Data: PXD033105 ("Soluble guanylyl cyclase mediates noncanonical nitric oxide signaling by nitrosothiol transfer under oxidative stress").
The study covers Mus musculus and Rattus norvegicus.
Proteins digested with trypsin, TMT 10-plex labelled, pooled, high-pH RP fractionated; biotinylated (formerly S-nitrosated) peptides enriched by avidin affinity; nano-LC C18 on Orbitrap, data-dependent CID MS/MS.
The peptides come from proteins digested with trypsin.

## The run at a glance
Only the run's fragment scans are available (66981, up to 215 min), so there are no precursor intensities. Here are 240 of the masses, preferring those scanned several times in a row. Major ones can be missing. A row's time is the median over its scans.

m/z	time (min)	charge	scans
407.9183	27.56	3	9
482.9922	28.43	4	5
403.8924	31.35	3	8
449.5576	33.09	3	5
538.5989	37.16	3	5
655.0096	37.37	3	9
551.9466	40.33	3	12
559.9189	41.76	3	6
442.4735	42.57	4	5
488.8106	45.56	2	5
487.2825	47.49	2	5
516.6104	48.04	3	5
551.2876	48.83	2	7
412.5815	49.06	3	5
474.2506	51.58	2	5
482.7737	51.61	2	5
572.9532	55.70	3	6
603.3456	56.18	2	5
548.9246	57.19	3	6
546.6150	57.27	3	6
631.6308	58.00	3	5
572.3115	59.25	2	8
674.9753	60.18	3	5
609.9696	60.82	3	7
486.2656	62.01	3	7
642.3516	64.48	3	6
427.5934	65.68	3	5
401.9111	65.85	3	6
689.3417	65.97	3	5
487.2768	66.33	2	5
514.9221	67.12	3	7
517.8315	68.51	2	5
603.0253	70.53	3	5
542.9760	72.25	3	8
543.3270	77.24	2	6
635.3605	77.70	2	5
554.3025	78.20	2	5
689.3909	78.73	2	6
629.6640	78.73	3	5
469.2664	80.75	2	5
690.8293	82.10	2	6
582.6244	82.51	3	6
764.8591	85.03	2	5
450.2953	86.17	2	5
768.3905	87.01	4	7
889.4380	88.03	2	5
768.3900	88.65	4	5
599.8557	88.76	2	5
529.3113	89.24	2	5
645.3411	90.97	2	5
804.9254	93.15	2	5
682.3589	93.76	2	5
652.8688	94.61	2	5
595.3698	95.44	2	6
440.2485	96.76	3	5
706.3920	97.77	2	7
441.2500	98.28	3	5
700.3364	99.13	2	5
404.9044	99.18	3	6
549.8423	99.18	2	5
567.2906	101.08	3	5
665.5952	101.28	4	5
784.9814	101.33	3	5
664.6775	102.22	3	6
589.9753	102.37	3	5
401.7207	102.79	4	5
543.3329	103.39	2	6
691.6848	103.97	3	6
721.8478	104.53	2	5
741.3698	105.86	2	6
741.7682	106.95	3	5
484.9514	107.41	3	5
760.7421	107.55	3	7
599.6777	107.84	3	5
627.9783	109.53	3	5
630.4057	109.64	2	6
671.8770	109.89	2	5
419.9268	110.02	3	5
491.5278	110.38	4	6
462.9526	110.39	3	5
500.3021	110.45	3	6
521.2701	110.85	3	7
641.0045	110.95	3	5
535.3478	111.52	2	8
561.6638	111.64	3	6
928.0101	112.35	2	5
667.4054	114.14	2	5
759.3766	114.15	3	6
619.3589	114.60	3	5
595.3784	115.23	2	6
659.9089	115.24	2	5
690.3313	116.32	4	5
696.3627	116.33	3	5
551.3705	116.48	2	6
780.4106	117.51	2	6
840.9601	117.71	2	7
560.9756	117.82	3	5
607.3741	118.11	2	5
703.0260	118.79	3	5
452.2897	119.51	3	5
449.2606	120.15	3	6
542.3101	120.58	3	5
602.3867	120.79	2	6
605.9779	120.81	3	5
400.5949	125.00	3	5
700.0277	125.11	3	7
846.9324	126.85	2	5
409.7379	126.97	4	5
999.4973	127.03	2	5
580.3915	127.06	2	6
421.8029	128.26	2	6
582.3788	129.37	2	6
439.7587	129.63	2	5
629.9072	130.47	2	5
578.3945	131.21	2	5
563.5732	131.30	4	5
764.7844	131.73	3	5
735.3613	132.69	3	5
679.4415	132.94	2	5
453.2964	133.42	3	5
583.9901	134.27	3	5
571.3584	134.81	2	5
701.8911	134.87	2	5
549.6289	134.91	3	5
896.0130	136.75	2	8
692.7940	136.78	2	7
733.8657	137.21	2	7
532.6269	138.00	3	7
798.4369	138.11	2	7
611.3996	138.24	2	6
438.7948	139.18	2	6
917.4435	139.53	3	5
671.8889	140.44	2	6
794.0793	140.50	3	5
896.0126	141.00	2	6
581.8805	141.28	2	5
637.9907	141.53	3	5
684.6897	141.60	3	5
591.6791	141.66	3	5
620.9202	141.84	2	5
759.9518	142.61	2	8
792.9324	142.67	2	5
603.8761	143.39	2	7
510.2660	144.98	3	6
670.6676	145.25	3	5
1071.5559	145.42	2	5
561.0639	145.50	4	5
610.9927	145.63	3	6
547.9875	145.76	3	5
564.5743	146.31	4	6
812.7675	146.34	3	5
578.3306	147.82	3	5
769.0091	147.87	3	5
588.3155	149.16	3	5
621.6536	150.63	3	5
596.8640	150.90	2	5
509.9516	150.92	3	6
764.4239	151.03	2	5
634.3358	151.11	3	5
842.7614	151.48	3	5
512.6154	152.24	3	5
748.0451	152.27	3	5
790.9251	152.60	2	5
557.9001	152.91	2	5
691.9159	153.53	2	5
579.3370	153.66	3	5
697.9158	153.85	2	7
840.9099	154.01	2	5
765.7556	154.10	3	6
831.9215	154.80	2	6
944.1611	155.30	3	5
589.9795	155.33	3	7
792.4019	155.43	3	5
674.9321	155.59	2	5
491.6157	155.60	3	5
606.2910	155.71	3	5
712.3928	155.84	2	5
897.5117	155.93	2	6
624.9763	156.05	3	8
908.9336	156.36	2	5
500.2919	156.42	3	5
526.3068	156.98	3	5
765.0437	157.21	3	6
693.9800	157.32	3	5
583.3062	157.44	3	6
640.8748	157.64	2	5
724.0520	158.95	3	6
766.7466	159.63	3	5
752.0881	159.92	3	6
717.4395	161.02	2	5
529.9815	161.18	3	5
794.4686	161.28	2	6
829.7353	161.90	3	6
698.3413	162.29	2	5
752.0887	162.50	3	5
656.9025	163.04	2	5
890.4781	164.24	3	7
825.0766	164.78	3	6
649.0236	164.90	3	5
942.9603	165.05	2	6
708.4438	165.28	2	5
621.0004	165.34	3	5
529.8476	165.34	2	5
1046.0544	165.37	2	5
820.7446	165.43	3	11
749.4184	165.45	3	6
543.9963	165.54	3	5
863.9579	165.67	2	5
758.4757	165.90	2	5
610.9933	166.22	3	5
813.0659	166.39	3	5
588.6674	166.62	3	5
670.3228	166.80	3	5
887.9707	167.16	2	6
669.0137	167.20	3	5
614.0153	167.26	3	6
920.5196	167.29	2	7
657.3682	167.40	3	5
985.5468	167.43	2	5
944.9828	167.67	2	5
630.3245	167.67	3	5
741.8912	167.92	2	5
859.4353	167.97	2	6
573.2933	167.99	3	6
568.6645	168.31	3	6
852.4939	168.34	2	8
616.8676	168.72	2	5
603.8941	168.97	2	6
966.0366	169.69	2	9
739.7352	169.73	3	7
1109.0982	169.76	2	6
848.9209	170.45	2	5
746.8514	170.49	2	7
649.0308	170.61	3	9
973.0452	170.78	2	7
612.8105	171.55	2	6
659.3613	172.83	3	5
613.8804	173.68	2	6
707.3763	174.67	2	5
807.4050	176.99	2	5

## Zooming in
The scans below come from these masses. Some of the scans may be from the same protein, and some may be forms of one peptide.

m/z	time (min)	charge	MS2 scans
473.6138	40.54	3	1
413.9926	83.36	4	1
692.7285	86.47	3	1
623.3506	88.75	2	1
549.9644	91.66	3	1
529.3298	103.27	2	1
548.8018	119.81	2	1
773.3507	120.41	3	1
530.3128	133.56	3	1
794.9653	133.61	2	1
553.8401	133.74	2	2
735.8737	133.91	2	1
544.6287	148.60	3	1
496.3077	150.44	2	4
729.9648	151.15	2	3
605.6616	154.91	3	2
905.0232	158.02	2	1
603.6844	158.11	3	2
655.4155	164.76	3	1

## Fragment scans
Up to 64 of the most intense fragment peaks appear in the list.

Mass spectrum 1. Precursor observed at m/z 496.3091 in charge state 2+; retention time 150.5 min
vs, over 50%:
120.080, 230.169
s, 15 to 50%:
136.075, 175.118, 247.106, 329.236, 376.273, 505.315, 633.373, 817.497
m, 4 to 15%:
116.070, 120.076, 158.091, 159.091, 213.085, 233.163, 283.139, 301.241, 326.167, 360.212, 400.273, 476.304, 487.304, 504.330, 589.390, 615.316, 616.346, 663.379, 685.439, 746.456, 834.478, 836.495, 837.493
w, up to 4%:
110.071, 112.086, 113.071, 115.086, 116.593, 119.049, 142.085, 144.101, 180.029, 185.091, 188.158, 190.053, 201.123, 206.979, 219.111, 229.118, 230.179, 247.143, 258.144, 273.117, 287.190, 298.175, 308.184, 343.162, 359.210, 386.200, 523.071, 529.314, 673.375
Potential peptides: none found

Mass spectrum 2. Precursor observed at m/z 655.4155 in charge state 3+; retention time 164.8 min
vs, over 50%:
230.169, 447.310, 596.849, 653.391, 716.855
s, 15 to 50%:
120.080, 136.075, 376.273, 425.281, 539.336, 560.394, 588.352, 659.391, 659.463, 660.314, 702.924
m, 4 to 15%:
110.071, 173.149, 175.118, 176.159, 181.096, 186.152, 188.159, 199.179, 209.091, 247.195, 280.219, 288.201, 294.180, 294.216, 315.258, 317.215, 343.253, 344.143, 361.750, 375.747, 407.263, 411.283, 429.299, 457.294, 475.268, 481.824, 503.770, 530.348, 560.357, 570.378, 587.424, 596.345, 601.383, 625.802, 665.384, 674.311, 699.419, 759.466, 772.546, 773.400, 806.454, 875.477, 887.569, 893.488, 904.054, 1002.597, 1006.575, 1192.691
Potential peptides: {"(+229.16)-K(+229.16)YVLDDLVIAK(+229.16)": "99%"}
Source protein: Exocyst complex component 3 (Exoc3, Q62825, Rattus norvegicus)
Peak labels: 376.273 = y1 | 447.310 = y2 | 560.394 = y3 | 659.463 = y4 | 772.546 = y5 | 887.569 = y6 | 1002.597 = y7 | 587.424 = b1 | 294.216 = b1^2 | 375.747 = b2^2 | 425.281 = b3^2 | 481.824 = b4^2 | 539.336 = b5^2 | 1192.691 = b6 | 596.849 = b6^2 | 653.391 = b7^2 | 702.924 = b8^2 | 759.466 = b9^2 | 429.299 = y2-18 | 344.143 = internal-LDD | 136.075 = imm. Y | 230.169 = cleaved tag
Looks chimeric with: (+229.16)-STGLAFSLYQAM(+15.99)AK(+229.16), 3+, precursor 654.69. Ions: 475.268 = b3 | 588.352 = b4 | 659.391 = b5 | 665.384 = y4 | 806.454 = b6 | 893.488 = b7 | 1006.575 = b8

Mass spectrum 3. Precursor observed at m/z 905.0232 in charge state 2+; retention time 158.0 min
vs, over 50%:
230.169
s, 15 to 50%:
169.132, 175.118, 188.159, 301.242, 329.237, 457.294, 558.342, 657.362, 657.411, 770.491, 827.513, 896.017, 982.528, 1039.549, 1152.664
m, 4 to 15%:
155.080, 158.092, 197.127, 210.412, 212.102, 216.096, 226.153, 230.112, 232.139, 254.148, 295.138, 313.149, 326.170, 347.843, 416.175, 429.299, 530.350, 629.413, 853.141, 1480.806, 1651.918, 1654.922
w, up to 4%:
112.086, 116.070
Potential peptides: {"(+229.16)-VQTVLGPVEPSQLGR": "99%"}
Source protein: N-acetyltaurine hydrolase (Pter, Q63530, Rattus norvegicus)
Peak labels: 175.118 = y1 | 232.139 = y2 | 657.362 = y6 | 982.528 = y9 | 1039.549 = y10 | 1480.806 = y14 | 329.237 = b1 | 457.294 = b2 | 558.342 = b3 | 657.411 = b4 | 770.491 = b5 | 827.513 = b6 | 1152.664 = b9 | 158.092 = y1-17 | 301.242 = a1 | 429.299 = a2 | 530.350 = a3 | 629.413 = a4 | 896.017 = precursor-18^2 | 155.080 = internal-GP | 169.132 = internal-PV-28 | 197.127 = internal-PV | 212.102 = internal-QT-18 | 216.096 = internal-SQ | 230.112 = internal-QT | 254.148 = internal-GPV | 295.138 = internal-PSQ-18 | 313.149 = internal-PSQ | 326.170 = internal-PVE | 112.086 = imm. R-17 | 230.169 = cleaved tag

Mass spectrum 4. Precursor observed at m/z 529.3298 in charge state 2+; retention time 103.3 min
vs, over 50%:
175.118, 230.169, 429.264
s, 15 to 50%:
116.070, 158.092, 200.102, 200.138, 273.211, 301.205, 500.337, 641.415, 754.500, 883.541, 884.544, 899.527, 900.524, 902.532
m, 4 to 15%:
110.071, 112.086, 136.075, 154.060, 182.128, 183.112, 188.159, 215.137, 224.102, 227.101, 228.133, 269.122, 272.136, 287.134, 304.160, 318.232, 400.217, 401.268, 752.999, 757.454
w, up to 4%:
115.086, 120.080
Potential peptides: {"(+229.16)-AQVLLER": "90%"}
Source protein: Threonine synthase-like 1 (Thnsl1, Q8BH55, Mus musculus)
Peak labels: 175.118 = y1 | 304.160 = y2 | 757.454 = y6 | 301.205 = b1 | 429.264 = b2 | 641.415 = b4 | 754.500 = b5 | 883.541 = b6 | 158.092 = y1-17 | 287.134 = y2-17 | 400.217 = y3-17 | 273.211 = a1 | 401.268 = a2 | 500.337 = a3 | 200.138 = internal-QV-28 | 228.133 = internal-QV | 112.086 = imm. R-17 | 230.169 = cleaved tag | 884.544 = b6 isotope

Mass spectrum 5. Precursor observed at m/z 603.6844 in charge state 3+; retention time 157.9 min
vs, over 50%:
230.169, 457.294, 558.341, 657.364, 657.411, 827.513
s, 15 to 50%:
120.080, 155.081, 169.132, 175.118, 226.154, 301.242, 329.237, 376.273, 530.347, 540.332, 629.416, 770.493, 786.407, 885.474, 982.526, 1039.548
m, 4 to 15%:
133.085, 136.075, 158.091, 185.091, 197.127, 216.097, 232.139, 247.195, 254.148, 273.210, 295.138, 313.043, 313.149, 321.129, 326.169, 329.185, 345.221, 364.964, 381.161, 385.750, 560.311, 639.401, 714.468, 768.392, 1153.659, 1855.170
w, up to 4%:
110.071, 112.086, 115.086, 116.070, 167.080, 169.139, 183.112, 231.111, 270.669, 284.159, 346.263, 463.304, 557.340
Same neutral mass as scan 3, in a different charge state and at about the same time. The peaks in common include that scan's b4, b5, b6, y1, y2, y6, y9 and y10.
Potential peptides: {"(+229.16)-VQTVLGPVEPSQLGR": "99%"}
Source protein: N-acetyltaurine hydrolase (Pter, Q63530, Rattus norvegicus)
Peak labels: 175.118 = y1 | 232.139 = y2 | 345.221 = y3 | 560.311 = y5 | 657.364 = y6 | 329.185 = y6^2 | 786.407 = y7 | 885.474 = y8 | 982.526 = y9 | 1039.548 = y10 | 329.237 = b1 | 457.294 = b2 | 558.341 = b3 | 657.411 = b4 | 770.493 = b5 | 827.513 = b6 | 158.091 = y1-17 | 768.392 = y7-18 | 540.332 = b3-18 | 639.401 = b4-18 | 301.242 = a1 | 530.347 = a3 | 629.416 = a4 | 155.081 = internal-GP | 167.080 = internal-PS-18 | 169.132 = internal-PV-28 | 185.091 = internal-PS | 197.127 = internal-PV | 216.097 = internal-SQ | 254.148 = internal-GPV | 295.138 = internal-PSQ-18 | 313.149 = internal-PSQ | 326.169 = internal-PVE | 112.086 = imm. R-17 | 230.169 = cleaved tag

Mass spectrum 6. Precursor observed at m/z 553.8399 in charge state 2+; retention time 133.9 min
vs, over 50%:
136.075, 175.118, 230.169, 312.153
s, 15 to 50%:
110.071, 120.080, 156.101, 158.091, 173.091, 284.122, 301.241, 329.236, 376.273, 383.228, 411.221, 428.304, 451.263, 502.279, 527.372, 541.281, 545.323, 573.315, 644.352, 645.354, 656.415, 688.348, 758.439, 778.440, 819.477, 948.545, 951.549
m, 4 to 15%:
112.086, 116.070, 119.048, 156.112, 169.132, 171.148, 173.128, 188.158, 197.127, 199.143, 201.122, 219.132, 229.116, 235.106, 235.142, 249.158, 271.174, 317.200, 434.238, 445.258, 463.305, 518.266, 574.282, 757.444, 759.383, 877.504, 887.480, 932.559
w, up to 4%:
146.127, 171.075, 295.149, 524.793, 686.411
Potential peptides: {"(+229.16)-VVVEYLR": "99%"}
Source protein: Exocyst complex component 3 (Exoc3, Q62825, Rattus norvegicus)
Peak labels: 175.118 = y1 | 451.263 = y3 | 778.440 = y6 | 329.236 = b1 | 428.304 = b2 | 527.372 = b3 | 656.415 = b4 | 819.477 = b5 | 932.559 = b6 | 158.091 = y1-17 | 271.174 = y2-17 | 434.238 = y3-17 | 301.241 = a1 | 545.323 = precursor-17^2 | 112.086 = imm. R-17 | 136.075 = imm. Y | 230.169 = cleaved tag

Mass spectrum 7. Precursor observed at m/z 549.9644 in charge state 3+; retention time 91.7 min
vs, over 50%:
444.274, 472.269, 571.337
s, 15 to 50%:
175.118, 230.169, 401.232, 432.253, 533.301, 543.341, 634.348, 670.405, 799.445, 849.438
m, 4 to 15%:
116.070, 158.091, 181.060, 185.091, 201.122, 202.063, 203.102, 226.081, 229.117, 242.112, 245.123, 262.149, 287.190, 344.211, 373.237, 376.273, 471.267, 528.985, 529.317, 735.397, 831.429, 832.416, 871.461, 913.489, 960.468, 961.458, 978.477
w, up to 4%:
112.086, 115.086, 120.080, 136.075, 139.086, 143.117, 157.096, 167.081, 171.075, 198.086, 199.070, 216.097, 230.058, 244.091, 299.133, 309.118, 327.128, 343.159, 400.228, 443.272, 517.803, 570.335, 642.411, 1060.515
Potential peptides: {"(+229.16)-GGGAVVENTTTGLSR": "99%"}
Source protein: N-acetyltaurine hydrolase (Pter, Q63530, Rattus norvegicus)
Peak labels: 175.118 = y1 | 262.149 = y2 | 432.253 = y4 | 533.301 = y5 | 634.348 = y6 | 735.397 = y7 | 849.438 = y8 | 978.477 = y9 | 287.190 = b1 | 344.211 = b2 | 401.232 = b3 | 472.269 = b4 | 571.337 = b5 | 670.405 = b6 | 799.445 = b7 | 913.489 = b8 | 158.091 = y1-17 | 245.123 = y2-17 | 831.429 = y8-18 | 832.416 = y8-17 | 960.468 = y9-18 | 961.458 = y9-17 | 1060.515 = y10-17 | 373.237 = a3 | 444.274 = a4 | 543.341 = a5 | 642.411 = a6 | 185.091 = internal-TT-18 | 198.086 = internal-NT-18 | 201.122 = internal-LS | 203.102 = internal-TT | 216.097 = internal-NT | 226.081 = internal-EN-18 | 229.117 = internal-VE | 244.091 = internal-EN | 343.159 = internal-VEN | 112.086 = imm. R-17 | 230.169 = cleaved tag

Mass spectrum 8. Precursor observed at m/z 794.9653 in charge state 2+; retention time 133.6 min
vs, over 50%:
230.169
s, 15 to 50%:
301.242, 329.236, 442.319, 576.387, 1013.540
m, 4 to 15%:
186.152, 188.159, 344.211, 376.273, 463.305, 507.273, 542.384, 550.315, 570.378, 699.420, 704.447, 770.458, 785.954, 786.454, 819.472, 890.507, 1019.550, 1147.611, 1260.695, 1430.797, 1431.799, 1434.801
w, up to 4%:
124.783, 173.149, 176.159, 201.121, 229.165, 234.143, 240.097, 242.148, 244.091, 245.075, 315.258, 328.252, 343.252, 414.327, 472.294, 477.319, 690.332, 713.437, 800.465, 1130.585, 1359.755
Potential peptides: {"(+229.16)-VLQEAGADISK(+229.16)": "99%"}
Source protein: N-acetyltaurine hydrolase (Pter, Q63530, Rattus norvegicus)
Peak labels: 376.273 = y1 | 463.305 = y2 | 576.387 = y3 | 819.472 = y6 | 890.507 = y7 | 1019.550 = y8 | 1147.611 = y9 | 1260.695 = y10 | 329.236 = b1 | 442.319 = b2 | 570.378 = b3 | 699.420 = b4 | 770.458 = b5 | 1013.540 = b8 | 1130.585 = y9-17 | 301.242 = a1 | 414.327 = a2 | 542.384 = a3 | 785.954 = precursor-18^2 | 786.454 = precursor-17^2 | 201.121 = internal-IS | 242.148 = internal-LQ | 244.091 = internal-GAD | 230.169 = cleaved tag

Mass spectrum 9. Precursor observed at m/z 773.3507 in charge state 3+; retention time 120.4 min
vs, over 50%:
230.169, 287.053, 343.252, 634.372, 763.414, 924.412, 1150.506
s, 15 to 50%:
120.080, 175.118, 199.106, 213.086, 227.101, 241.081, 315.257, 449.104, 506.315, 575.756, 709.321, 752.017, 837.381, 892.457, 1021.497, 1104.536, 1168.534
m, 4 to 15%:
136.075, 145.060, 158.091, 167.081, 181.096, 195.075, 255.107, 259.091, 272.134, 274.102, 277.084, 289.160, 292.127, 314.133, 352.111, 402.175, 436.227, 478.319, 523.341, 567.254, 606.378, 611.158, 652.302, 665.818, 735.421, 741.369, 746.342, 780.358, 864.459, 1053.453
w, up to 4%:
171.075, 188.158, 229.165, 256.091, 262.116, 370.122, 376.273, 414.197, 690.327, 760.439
Potential peptides: {"(+229.16)-IYQEEEM(+15.99)PESGAGSEFNR": "99%"}
Source protein: General transcription factor IIF subunit 1 (Gtf2f1, Q6AY96, Rattus norvegicus)
Peak labels: 175.118 = y1 | 289.160 = y2 | 436.227 = y3 | 652.302 = y5 | 709.321 = y6 | 780.358 = y7 | 837.381 = y8 | 924.412 = y9 | 1053.453 = y10 | 1150.506 = y11 | 575.756 = y11^2 | 343.252 = b1 | 506.315 = b2 | 634.372 = b3 | 763.414 = b4 | 892.457 = b5 | 1021.497 = b6 | 1168.534 = b7 | 158.091 = y1-17 | 272.134 = y2-17 | 1104.536 = b7-64 | 315.257 = a1 | 478.319 = a2 | 606.378 = a3 | 735.421 = a4 | 864.459 = a5 | 752.017 = precursor-64^3 | 145.060 = internal-SG | 199.106 = internal-PE-28 | 227.101 = internal-PE | 241.081 = internal-EE-18 | 256.091 = internal-ESG-18 | 259.091 = internal-EE | 262.116 = internal-FN | 274.102 = internal-ESG | 277.084 = internal-EM(+15.99) | 292.127 = internal-YQ | 314.133 = internal-PES | 120.080 = imm. F | 136.075 = imm. Y | 230.169 = cleaved tag

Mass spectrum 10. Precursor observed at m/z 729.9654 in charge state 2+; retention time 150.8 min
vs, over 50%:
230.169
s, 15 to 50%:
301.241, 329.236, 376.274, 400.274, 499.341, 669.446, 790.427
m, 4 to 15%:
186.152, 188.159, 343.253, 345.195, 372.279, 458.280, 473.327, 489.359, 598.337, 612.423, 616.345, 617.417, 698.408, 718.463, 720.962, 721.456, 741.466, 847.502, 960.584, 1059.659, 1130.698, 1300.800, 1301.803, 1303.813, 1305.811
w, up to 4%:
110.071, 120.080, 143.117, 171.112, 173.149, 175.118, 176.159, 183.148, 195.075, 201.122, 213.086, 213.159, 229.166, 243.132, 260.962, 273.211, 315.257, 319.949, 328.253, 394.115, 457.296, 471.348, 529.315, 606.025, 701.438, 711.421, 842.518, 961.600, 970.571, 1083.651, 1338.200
Potential peptides: {"(+229.16)-VAVLETQLK(+229.16)": "99%"}
Source protein: KN motif and ankyrin repeat domain-containing protein 2 (Kank2, D3ZD05, Rattus norvegicus)
Peak labels: 376.274 = y1 | 489.359 = y2 | 617.417 = y3 | 718.463 = y4 | 847.502 = y5 | 960.584 = y6 | 1059.659 = y7 | 1130.698 = y8 | 329.236 = b1 | 400.274 = b2 | 499.341 = b3 | 612.423 = b4 | 741.466 = b5 | 842.518 = b6 | 970.571 = b7 | 1083.651 = b8 | 701.438 = y4-17 | 301.241 = a1 | 372.279 = a2 | 471.348 = a3 | 720.962 = precursor-18^2 | 721.456 = precursor-17^2 | 143.117 = internal-AV-28 | 171.112 = internal-AV | 213.159 = internal-VL | 243.132 = internal-LE | 230.169 = cleaved tag

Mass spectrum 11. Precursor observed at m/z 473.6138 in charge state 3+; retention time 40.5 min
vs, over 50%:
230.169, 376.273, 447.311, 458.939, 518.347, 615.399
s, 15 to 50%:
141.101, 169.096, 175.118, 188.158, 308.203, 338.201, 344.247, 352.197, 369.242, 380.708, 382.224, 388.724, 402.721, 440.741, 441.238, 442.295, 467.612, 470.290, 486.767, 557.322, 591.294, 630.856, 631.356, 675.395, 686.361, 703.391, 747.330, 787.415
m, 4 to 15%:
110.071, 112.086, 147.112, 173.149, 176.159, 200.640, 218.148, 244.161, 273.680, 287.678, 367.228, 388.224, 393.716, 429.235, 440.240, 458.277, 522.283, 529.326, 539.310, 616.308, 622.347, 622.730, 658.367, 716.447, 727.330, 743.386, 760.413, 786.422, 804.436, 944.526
Potential peptides: {"(+229.16)-RTSETPAAK(+229.16)": "99%"}
Source protein: General transcription factor IIF subunit 1 (Gtf2f1, Q6AY96, Rattus norvegicus)
Peak labels: 376.273 = y1 | 447.311 = y2 | 518.347 = y3 | 615.399 = y4 | 308.203 = y4^2 | 716.447 = y5 | 244.161 = b2^2 | 287.678 = b3^2 | 703.391 = b4 | 352.197 = b4^2 | 804.436 = b5 | 402.721 = b5^2 | 486.767 = b7^2 | 522.283 = b8^2 | 470.290 = b2-17 | 557.322 = b3-17 | 686.361 = b4-17 | 786.422 = b5-18 | 787.415 = b5-17 | 393.716 = b5-18^2 | 675.395 = a4 | 467.612 = precursor-18^3 | 141.101 = internal-PA-28 | 169.096 = internal-PA | 112.086 = imm. R-17 | 230.169 = cleaved tag

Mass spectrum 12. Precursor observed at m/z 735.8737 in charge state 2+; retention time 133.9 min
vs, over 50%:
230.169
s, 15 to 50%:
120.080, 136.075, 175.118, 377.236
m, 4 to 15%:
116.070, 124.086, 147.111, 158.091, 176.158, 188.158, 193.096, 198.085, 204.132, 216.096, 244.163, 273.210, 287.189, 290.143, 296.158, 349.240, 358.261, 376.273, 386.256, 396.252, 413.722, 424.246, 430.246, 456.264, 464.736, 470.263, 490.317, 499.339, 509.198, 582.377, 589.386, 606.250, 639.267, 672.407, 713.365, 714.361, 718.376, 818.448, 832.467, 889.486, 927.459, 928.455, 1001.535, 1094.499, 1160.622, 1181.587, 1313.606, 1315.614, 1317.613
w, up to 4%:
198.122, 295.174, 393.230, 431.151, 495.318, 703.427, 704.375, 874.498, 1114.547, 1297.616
Potential peptides: {"(+229.16)-FLVNEGYEDR": "99%"}
Source protein: N-acetyltaurine hydrolase (Pter, Q63530, Rattus norvegicus)
Peak labels: 175.118 = y1 | 290.143 = y2 | 639.267 = y5 | 1094.499 = y9 | 377.236 = b1 | 490.317 = b2 | 589.386 = b3 | 703.427 = b4 | 832.467 = b5 | 889.486 = b6 | 1181.587 = b8 | 158.091 = y1-17 | 349.240 = a1 | 120.080 = imm. F | 136.075 = imm. Y | 230.169 = cleaved tag

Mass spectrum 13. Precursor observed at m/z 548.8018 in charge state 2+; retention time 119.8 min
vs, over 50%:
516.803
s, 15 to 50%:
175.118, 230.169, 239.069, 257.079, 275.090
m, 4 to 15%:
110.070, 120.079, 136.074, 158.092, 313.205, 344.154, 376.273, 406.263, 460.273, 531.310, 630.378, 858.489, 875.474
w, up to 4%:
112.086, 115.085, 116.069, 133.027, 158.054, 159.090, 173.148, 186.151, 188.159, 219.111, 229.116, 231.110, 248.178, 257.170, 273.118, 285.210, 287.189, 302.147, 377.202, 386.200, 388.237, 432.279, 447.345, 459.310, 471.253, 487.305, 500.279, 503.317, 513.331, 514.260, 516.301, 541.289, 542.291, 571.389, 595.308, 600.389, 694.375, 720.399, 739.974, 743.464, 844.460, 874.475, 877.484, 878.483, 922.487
Potential peptides: {"(+229.16)-M(+15.99)FAVLDR": "90%"}
Source protein: Exocyst complex component 3 (Exoc3, Q62825, Rattus norvegicus)
Peak labels: 175.118 = y1 | 720.399 = y6 | 377.202 = b1 | 595.308 = b3 | 694.375 = b4 | 922.487 = b6 | 158.092 = y1-17 | 273.118 = y2-17 | 386.200 = y3-17 | 460.273 = b2-64 | 531.310 = b3-64 | 630.378 = b4-64 | 743.464 = b5-64 | 858.489 = b6-64 | 516.803 = precursor-64^2 | 112.086 = imm. R-17 | 120.079 = imm. F | 230.169 = cleaved tag

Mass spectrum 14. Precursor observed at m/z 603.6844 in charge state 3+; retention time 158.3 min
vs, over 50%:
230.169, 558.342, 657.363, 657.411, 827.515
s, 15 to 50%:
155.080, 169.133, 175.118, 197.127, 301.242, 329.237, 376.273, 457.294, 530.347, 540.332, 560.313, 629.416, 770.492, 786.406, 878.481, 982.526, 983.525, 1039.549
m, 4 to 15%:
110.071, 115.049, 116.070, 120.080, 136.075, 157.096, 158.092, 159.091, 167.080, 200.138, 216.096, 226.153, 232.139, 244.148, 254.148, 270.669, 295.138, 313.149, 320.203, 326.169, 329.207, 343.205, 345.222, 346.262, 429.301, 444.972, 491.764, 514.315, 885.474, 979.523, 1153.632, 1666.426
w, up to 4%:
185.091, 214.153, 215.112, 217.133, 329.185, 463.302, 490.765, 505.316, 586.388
The same precursor as scan 5 and at about the same time. Shared peaks include that scan's y3, y5, y6, y6^2, y7, y8, y9 and y10.
Potential peptides: {"(+229.16)-VQTVLGPVEPSQLGR": "99%"}
Source protein: N-acetyltaurine hydrolase (Pter, Q63530, Rattus norvegicus)
Peak labels: 175.118 = y1 | 232.139 = y2 | 345.222 = y3 | 560.313 = y5 | 657.363 = y6 | 329.185 = y6^2 | 786.406 = y7 | 885.474 = y8 | 982.526 = y9 | 491.764 = y9^2 | 1039.549 = y10 | 329.237 = b1 | 457.294 = b2 | 558.342 = b3 | 657.411 = b4 | 770.492 = b5 | 827.515 = b6 | 158.092 = y1-17 | 215.112 = y2-17 | 540.332 = b3-18 | 301.242 = a1 | 429.301 = a2 | 530.347 = a3 | 629.416 = a4 | 155.080 = internal-GP | 157.096 = internal-PS-28 | 167.080 = internal-PS-18 | 169.133 = internal-PV-28 | 185.091 = internal-PS | 197.127 = internal-PV | 216.096 = internal-SQ | 254.148 = internal-GPV | 295.138 = internal-PSQ-18 | 313.149 = internal-PSQ | 326.169 = internal-PVE | 230.169 = cleaved tag | 983.525 = y9 isotope

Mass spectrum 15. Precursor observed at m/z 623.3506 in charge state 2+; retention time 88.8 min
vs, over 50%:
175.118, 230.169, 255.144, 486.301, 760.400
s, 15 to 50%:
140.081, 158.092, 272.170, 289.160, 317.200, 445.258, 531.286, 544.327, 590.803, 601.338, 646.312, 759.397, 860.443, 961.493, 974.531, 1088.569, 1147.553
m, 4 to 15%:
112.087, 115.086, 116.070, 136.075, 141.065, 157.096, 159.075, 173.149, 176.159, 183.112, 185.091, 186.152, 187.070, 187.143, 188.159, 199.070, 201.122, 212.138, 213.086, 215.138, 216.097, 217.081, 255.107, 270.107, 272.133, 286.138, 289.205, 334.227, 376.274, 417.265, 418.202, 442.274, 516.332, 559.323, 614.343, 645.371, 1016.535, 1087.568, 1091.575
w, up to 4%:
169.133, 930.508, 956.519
Potential peptides: {"(+229.16)-SQVTDTLPR": "99%"}
Source protein: Cytochrome b5 reductase 4 (Cyb5r4, Q68EJ0, Rattus norvegicus)
Peak labels: 175.118 = y1 | 272.170 = y2 | 486.301 = y4 | 317.200 = b1 | 445.258 = b2 | 544.327 = b3 | 645.371 = b4 | 760.400 = b5 | 974.531 = b7 | 158.092 = y1-17 | 255.144 = y2-17 | 956.519 = b7-18 | 289.205 = a1 | 417.265 = a2 | 516.332 = a3 | 614.343 = precursor-18^2 | 183.112 = internal-VT-18 | 187.143 = internal-TL-28 | 199.070 = internal-TD-18 | 201.122 = internal-VT | 215.138 = internal-TL | 217.081 = internal-TD | 112.087 = imm. R-17 | 230.169 = cleaved tag

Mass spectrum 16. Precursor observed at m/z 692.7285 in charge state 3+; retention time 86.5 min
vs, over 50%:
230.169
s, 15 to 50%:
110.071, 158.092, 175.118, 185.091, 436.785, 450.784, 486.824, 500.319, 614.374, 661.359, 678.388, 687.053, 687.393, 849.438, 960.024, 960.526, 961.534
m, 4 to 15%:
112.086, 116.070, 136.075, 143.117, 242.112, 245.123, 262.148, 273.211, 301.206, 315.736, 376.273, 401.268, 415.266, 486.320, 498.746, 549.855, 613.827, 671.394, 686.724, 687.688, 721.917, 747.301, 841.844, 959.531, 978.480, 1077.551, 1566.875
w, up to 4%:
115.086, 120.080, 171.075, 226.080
Against scan 7, this peptide measures about 428.29 Da heavier. The peaks in common include scan 7's y1, y2, y8 and y9.
Potential peptides: {"(+229.16)-AK(+229.16)GGGAVVENTTTGLSR": "99%"}
Source protein: N-acetyltaurine hydrolase (Pter, Q63530, Rattus norvegicus)
Peak labels: 175.118 = y1 | 262.148 = y2 | 849.438 = y8 | 978.480 = y9 | 1077.551 = y10 | 301.206 = b1 | 415.266 = b5^2 | 450.784 = b6^2 | 500.319 = b7^2 | 549.855 = b8^2 | 614.374 = b9^2 | 671.394 = b10^2 | 721.917 = b11^2 | 158.092 = y1-17 | 245.123 = y2-17 | 273.211 = a1 | 686.724 = precursor-18^3 | 687.053 = precursor-17^3 | 112.086 = imm. R-17 | 230.169 = cleaved tag | 687.393 = precursor-17^3 isotope

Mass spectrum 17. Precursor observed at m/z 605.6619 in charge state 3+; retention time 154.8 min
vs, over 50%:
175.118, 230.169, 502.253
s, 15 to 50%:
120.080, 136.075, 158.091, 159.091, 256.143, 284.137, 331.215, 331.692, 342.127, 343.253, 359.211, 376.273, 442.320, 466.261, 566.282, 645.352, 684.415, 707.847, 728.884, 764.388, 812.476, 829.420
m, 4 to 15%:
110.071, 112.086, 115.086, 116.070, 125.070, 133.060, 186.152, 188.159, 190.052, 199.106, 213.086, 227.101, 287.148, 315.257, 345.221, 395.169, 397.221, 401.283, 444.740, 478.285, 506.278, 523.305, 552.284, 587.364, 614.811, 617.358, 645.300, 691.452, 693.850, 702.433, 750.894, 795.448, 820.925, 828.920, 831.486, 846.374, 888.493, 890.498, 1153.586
Potential peptides: {"(+229.16)-EFRPEDQPWLLR": "99%"}
Source protein: General transcription factor IIF subunit 1 (Gtf2f1, Q6AY96, Rattus norvegicus)
Peak labels: 175.118 = y1 | 401.283 = y3 | 587.364 = y4 | 684.415 = y5 | 812.476 = y6 | 1153.586 = y9 | 728.884 = y11^2 | 359.211 = b1 | 506.278 = b2 | 331.692 = b3^2 | 444.740 = b5^2 | 502.253 = b6^2 | 566.282 = b7^2 | 614.811 = b8^2 | 707.847 = b9^2 | 764.388 = b10^2 | 820.925 = b11^2 | 158.091 = y1-17 | 795.448 = y6-17 | 645.352 = b3-17 | 331.215 = a1 | 478.285 = a2 | 199.106 = internal-PE-28 | 227.101 = internal-PE | 256.143 = internal-PW-28 | 284.137 = internal-PW | 342.127 = internal-PED | 397.221 = internal-PWL | 112.086 = imm. R-17 | 120.080 = imm. F | 159.091 = imm. W | 230.169 = cleaved tag

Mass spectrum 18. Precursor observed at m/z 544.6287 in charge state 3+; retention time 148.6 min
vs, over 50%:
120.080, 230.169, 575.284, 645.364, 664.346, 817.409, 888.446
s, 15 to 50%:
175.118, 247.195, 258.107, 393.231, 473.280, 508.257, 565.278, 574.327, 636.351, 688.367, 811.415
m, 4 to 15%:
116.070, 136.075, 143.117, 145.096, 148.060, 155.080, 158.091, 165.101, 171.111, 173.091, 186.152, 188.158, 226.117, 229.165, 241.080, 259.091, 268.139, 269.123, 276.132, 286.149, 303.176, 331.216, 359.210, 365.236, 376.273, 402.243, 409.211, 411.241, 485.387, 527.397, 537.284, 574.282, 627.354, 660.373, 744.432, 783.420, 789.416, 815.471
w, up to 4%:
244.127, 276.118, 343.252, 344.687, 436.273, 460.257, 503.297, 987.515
Potential peptides: {"(+229.16)-ETDLEAVATAVQR": "99%"}
Source protein: Exocyst complex component 3 (Exoc3, Q62825, Rattus norvegicus)
Peak labels: 175.118 = y1 | 303.176 = y2 | 402.243 = y3 | 473.280 = y4 | 574.327 = y5 | 645.364 = y6 | 744.432 = y7 | 815.471 = y8 | 359.210 = b1 | 460.257 = b2 | 575.284 = b3 | 688.367 = b4 | 817.409 = b5 | 888.446 = b6 | 987.515 = b7 | 158.091 = y1-17 | 286.149 = y2-17 | 627.354 = y6-18 | 331.216 = a1 | 660.373 = a4 | 789.416 = a5 | 143.117 = internal-AV-28 | 145.096 = internal-AT-28 | 155.080 = internal-AT-18 | 171.111 = internal-AV | 173.091 = internal-AT | 226.117 = internal-ATA-18 | 244.127 = internal-ATA | 230.169 = cleaved tag

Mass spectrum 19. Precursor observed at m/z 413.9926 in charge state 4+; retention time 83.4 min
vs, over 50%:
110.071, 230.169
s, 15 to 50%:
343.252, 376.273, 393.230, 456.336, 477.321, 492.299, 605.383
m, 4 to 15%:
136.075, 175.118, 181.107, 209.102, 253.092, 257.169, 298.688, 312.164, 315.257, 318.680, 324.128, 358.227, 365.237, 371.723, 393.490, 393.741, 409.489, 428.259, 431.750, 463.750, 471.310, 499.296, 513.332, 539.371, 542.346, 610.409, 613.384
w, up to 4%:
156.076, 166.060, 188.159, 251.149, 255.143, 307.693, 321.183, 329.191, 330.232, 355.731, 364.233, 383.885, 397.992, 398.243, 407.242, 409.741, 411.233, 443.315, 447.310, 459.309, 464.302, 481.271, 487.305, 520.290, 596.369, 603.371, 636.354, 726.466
Potential peptides: {"(+229.16)-ILM(+15.99)AHDIHTK(+229.16)": "99%"}
Source protein: N-acetyltaurine hydrolase (Pter, Q63530, Rattus norvegicus)
Peak labels: 376.273 = y1 | 477.321 = y2 | 307.693 = y3^2 | 364.233 = y4^2 | 343.252 = b1 | 456.336 = b2 | 603.371 = b3 | 463.750 = b6^2 | 520.290 = b7^2 | 459.309 = y2-18 | 596.369 = y3-18 | 298.688 = y3-18^2 | 481.271 = y6-18^2 | 539.371 = b3-64 | 610.409 = b4-64 | 315.257 = a1 | 397.992 = precursor-64^4 | 409.489 = precursor-18^4 | 181.107 = internal-AH-28 | 209.102 = internal-AH | 251.149 = internal-IH | 253.092 = internal-HD | 324.128 = internal-AHD | 110.071 = imm. H | 230.169 = cleaved tag | 398.243 = precursor-64^4 isotope | 409.741 = precursor-18^4 isotope
Looks chimeric with: (+229.16)-YVIHAVGPR, 3+, precursor 414.25. Ions: 175.118 = y1 | 329.191 = y3 | 428.259 = y4 | 492.299 = b2 | 499.296 = y5 | 605.383 = b3 | 636.354 = y6

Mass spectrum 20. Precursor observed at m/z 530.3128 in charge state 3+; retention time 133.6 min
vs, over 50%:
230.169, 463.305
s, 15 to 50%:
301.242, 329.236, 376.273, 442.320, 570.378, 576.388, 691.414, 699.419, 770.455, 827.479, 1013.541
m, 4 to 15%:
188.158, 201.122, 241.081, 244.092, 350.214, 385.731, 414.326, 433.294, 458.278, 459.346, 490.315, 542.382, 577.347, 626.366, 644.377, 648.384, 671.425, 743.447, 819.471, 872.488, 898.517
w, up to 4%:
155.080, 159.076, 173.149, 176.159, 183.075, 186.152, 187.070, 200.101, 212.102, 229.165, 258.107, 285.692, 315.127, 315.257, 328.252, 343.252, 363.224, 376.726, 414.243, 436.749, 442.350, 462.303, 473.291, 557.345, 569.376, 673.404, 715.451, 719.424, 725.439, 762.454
The same neutral mass as scan 8, at another charge and at about the same time. Shared peaks include scan 8's b3, b4, b5, b8, y1, y2, y3 and y6.
Potential peptides: {"(+229.16)-VLQEAGADISK(+229.16)": "99%"}
Source protein: N-acetyltaurine hydrolase (Pter, Q63530, Rattus norvegicus)
Peak labels: 376.273 = y1 | 463.305 = y2 | 576.388 = y3 | 691.414 = y4 | 762.454 = y5 | 819.471 = y6 | 329.236 = b1 | 442.320 = b2 | 570.378 = b3 | 699.419 = b4 | 770.455 = b5 | 827.479 = b6 | 898.517 = b7 | 1013.541 = b8 | 673.404 = y4-18 | 436.749 = y7-18^2 | 301.242 = a1 | 414.326 = a2 | 542.382 = a3 | 671.425 = a4 | 159.076 = internal-AD-28 | 187.070 = internal-AD | 200.101 = internal-AGA | 201.122 = internal-IS | 244.092 = internal-GAD | 258.107 = internal-QE | 315.127 = internal-AGAD | 230.169 = cleaved tag
Looks chimeric with: (+229.16)-IDVSVEAASGGK(+229.16), 3+, precursor 530.97. Ions: 433.294 = y2 | 458.278 = b2 | 490.315 = y3 | 557.345 = b3 | 577.347 = y4 | 644.377 = b4 | 648.384 = y5 | 719.424 = y6 | 743.447 = b5 | 872.488 = b6

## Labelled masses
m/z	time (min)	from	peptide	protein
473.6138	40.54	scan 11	(+229.16)-RTSETPAAK(+229.16)	Gtf2f1
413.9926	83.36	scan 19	(+229.16)-ILM(+15.99)AHDIHTK(+229.16)	Pter
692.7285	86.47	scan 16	(+229.16)-AK(+229.16)GGGAVVENTTTGLSR	Pter
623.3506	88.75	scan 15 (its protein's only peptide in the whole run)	(+229.16)-SQVTDTLPR	Cyb5r4 (rests on one peptide)
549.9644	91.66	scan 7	(+229.16)-GGGAVVENTTTGLSR	Pter
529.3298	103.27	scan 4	(+229.16)-AQVLLER	Thnsl1
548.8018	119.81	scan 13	(+229.16)-M(+15.99)FAVLDR	Exoc3
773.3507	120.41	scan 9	(+229.16)-IYQEEEM(+15.99)PESGAGSEFNR	Gtf2f1
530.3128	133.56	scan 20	(+229.16)-VLQEAGADISK(+229.16)	Pter
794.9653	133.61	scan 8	(+229.16)-VLQEAGADISK(+229.16)	Pter
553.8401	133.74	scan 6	(+229.16)-VVVEYLR	Exoc3
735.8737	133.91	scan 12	(+229.16)-FLVNEGYEDR	Pter
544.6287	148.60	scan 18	(+229.16)-ETDLEAVATAVQR	Exoc3
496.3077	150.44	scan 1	no label	-
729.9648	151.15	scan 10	(+229.16)-VAVLETQLK(+229.16)	Kank2
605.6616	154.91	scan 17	(+229.16)-EFRPEDQPWLLR	Gtf2f1
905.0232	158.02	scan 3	(+229.16)-VQTVLGPVEPSQLGR	Pter
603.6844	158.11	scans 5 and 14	(+229.16)-VQTVLGPVEPSQLGR	Pter
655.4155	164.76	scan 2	(+229.16)-K(+229.16)YVLDDLVIAK(+229.16)	Exoc3

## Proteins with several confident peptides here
- Scans 2, 6, 13 and 18: 4 peptides of Exocyst complex component 3 (Exoc3, Q62825, Rattus norvegicus). These scans cover residues 13-25, 258-264, 294-304 and 612-618 of its 755 residues.
- Scans 3, 5, 7, 8, 12, 14, 16, 19 and 20: 6 peptides of N-acetyltaurine hydrolase (Pter, Q63530, Rattus norvegicus). These scans cover residues 8-22, 89-105, 215-225 and 283-302 of its 349 residues.
- Scans 9, 11 and 17: 3 peptides of General transcription factor IIF subunit 1 (Gtf2f1, Q6AY96, Rattus norvegicus). These scans cover residues 56-73, 90-101 and 413-421 of its 508 residues.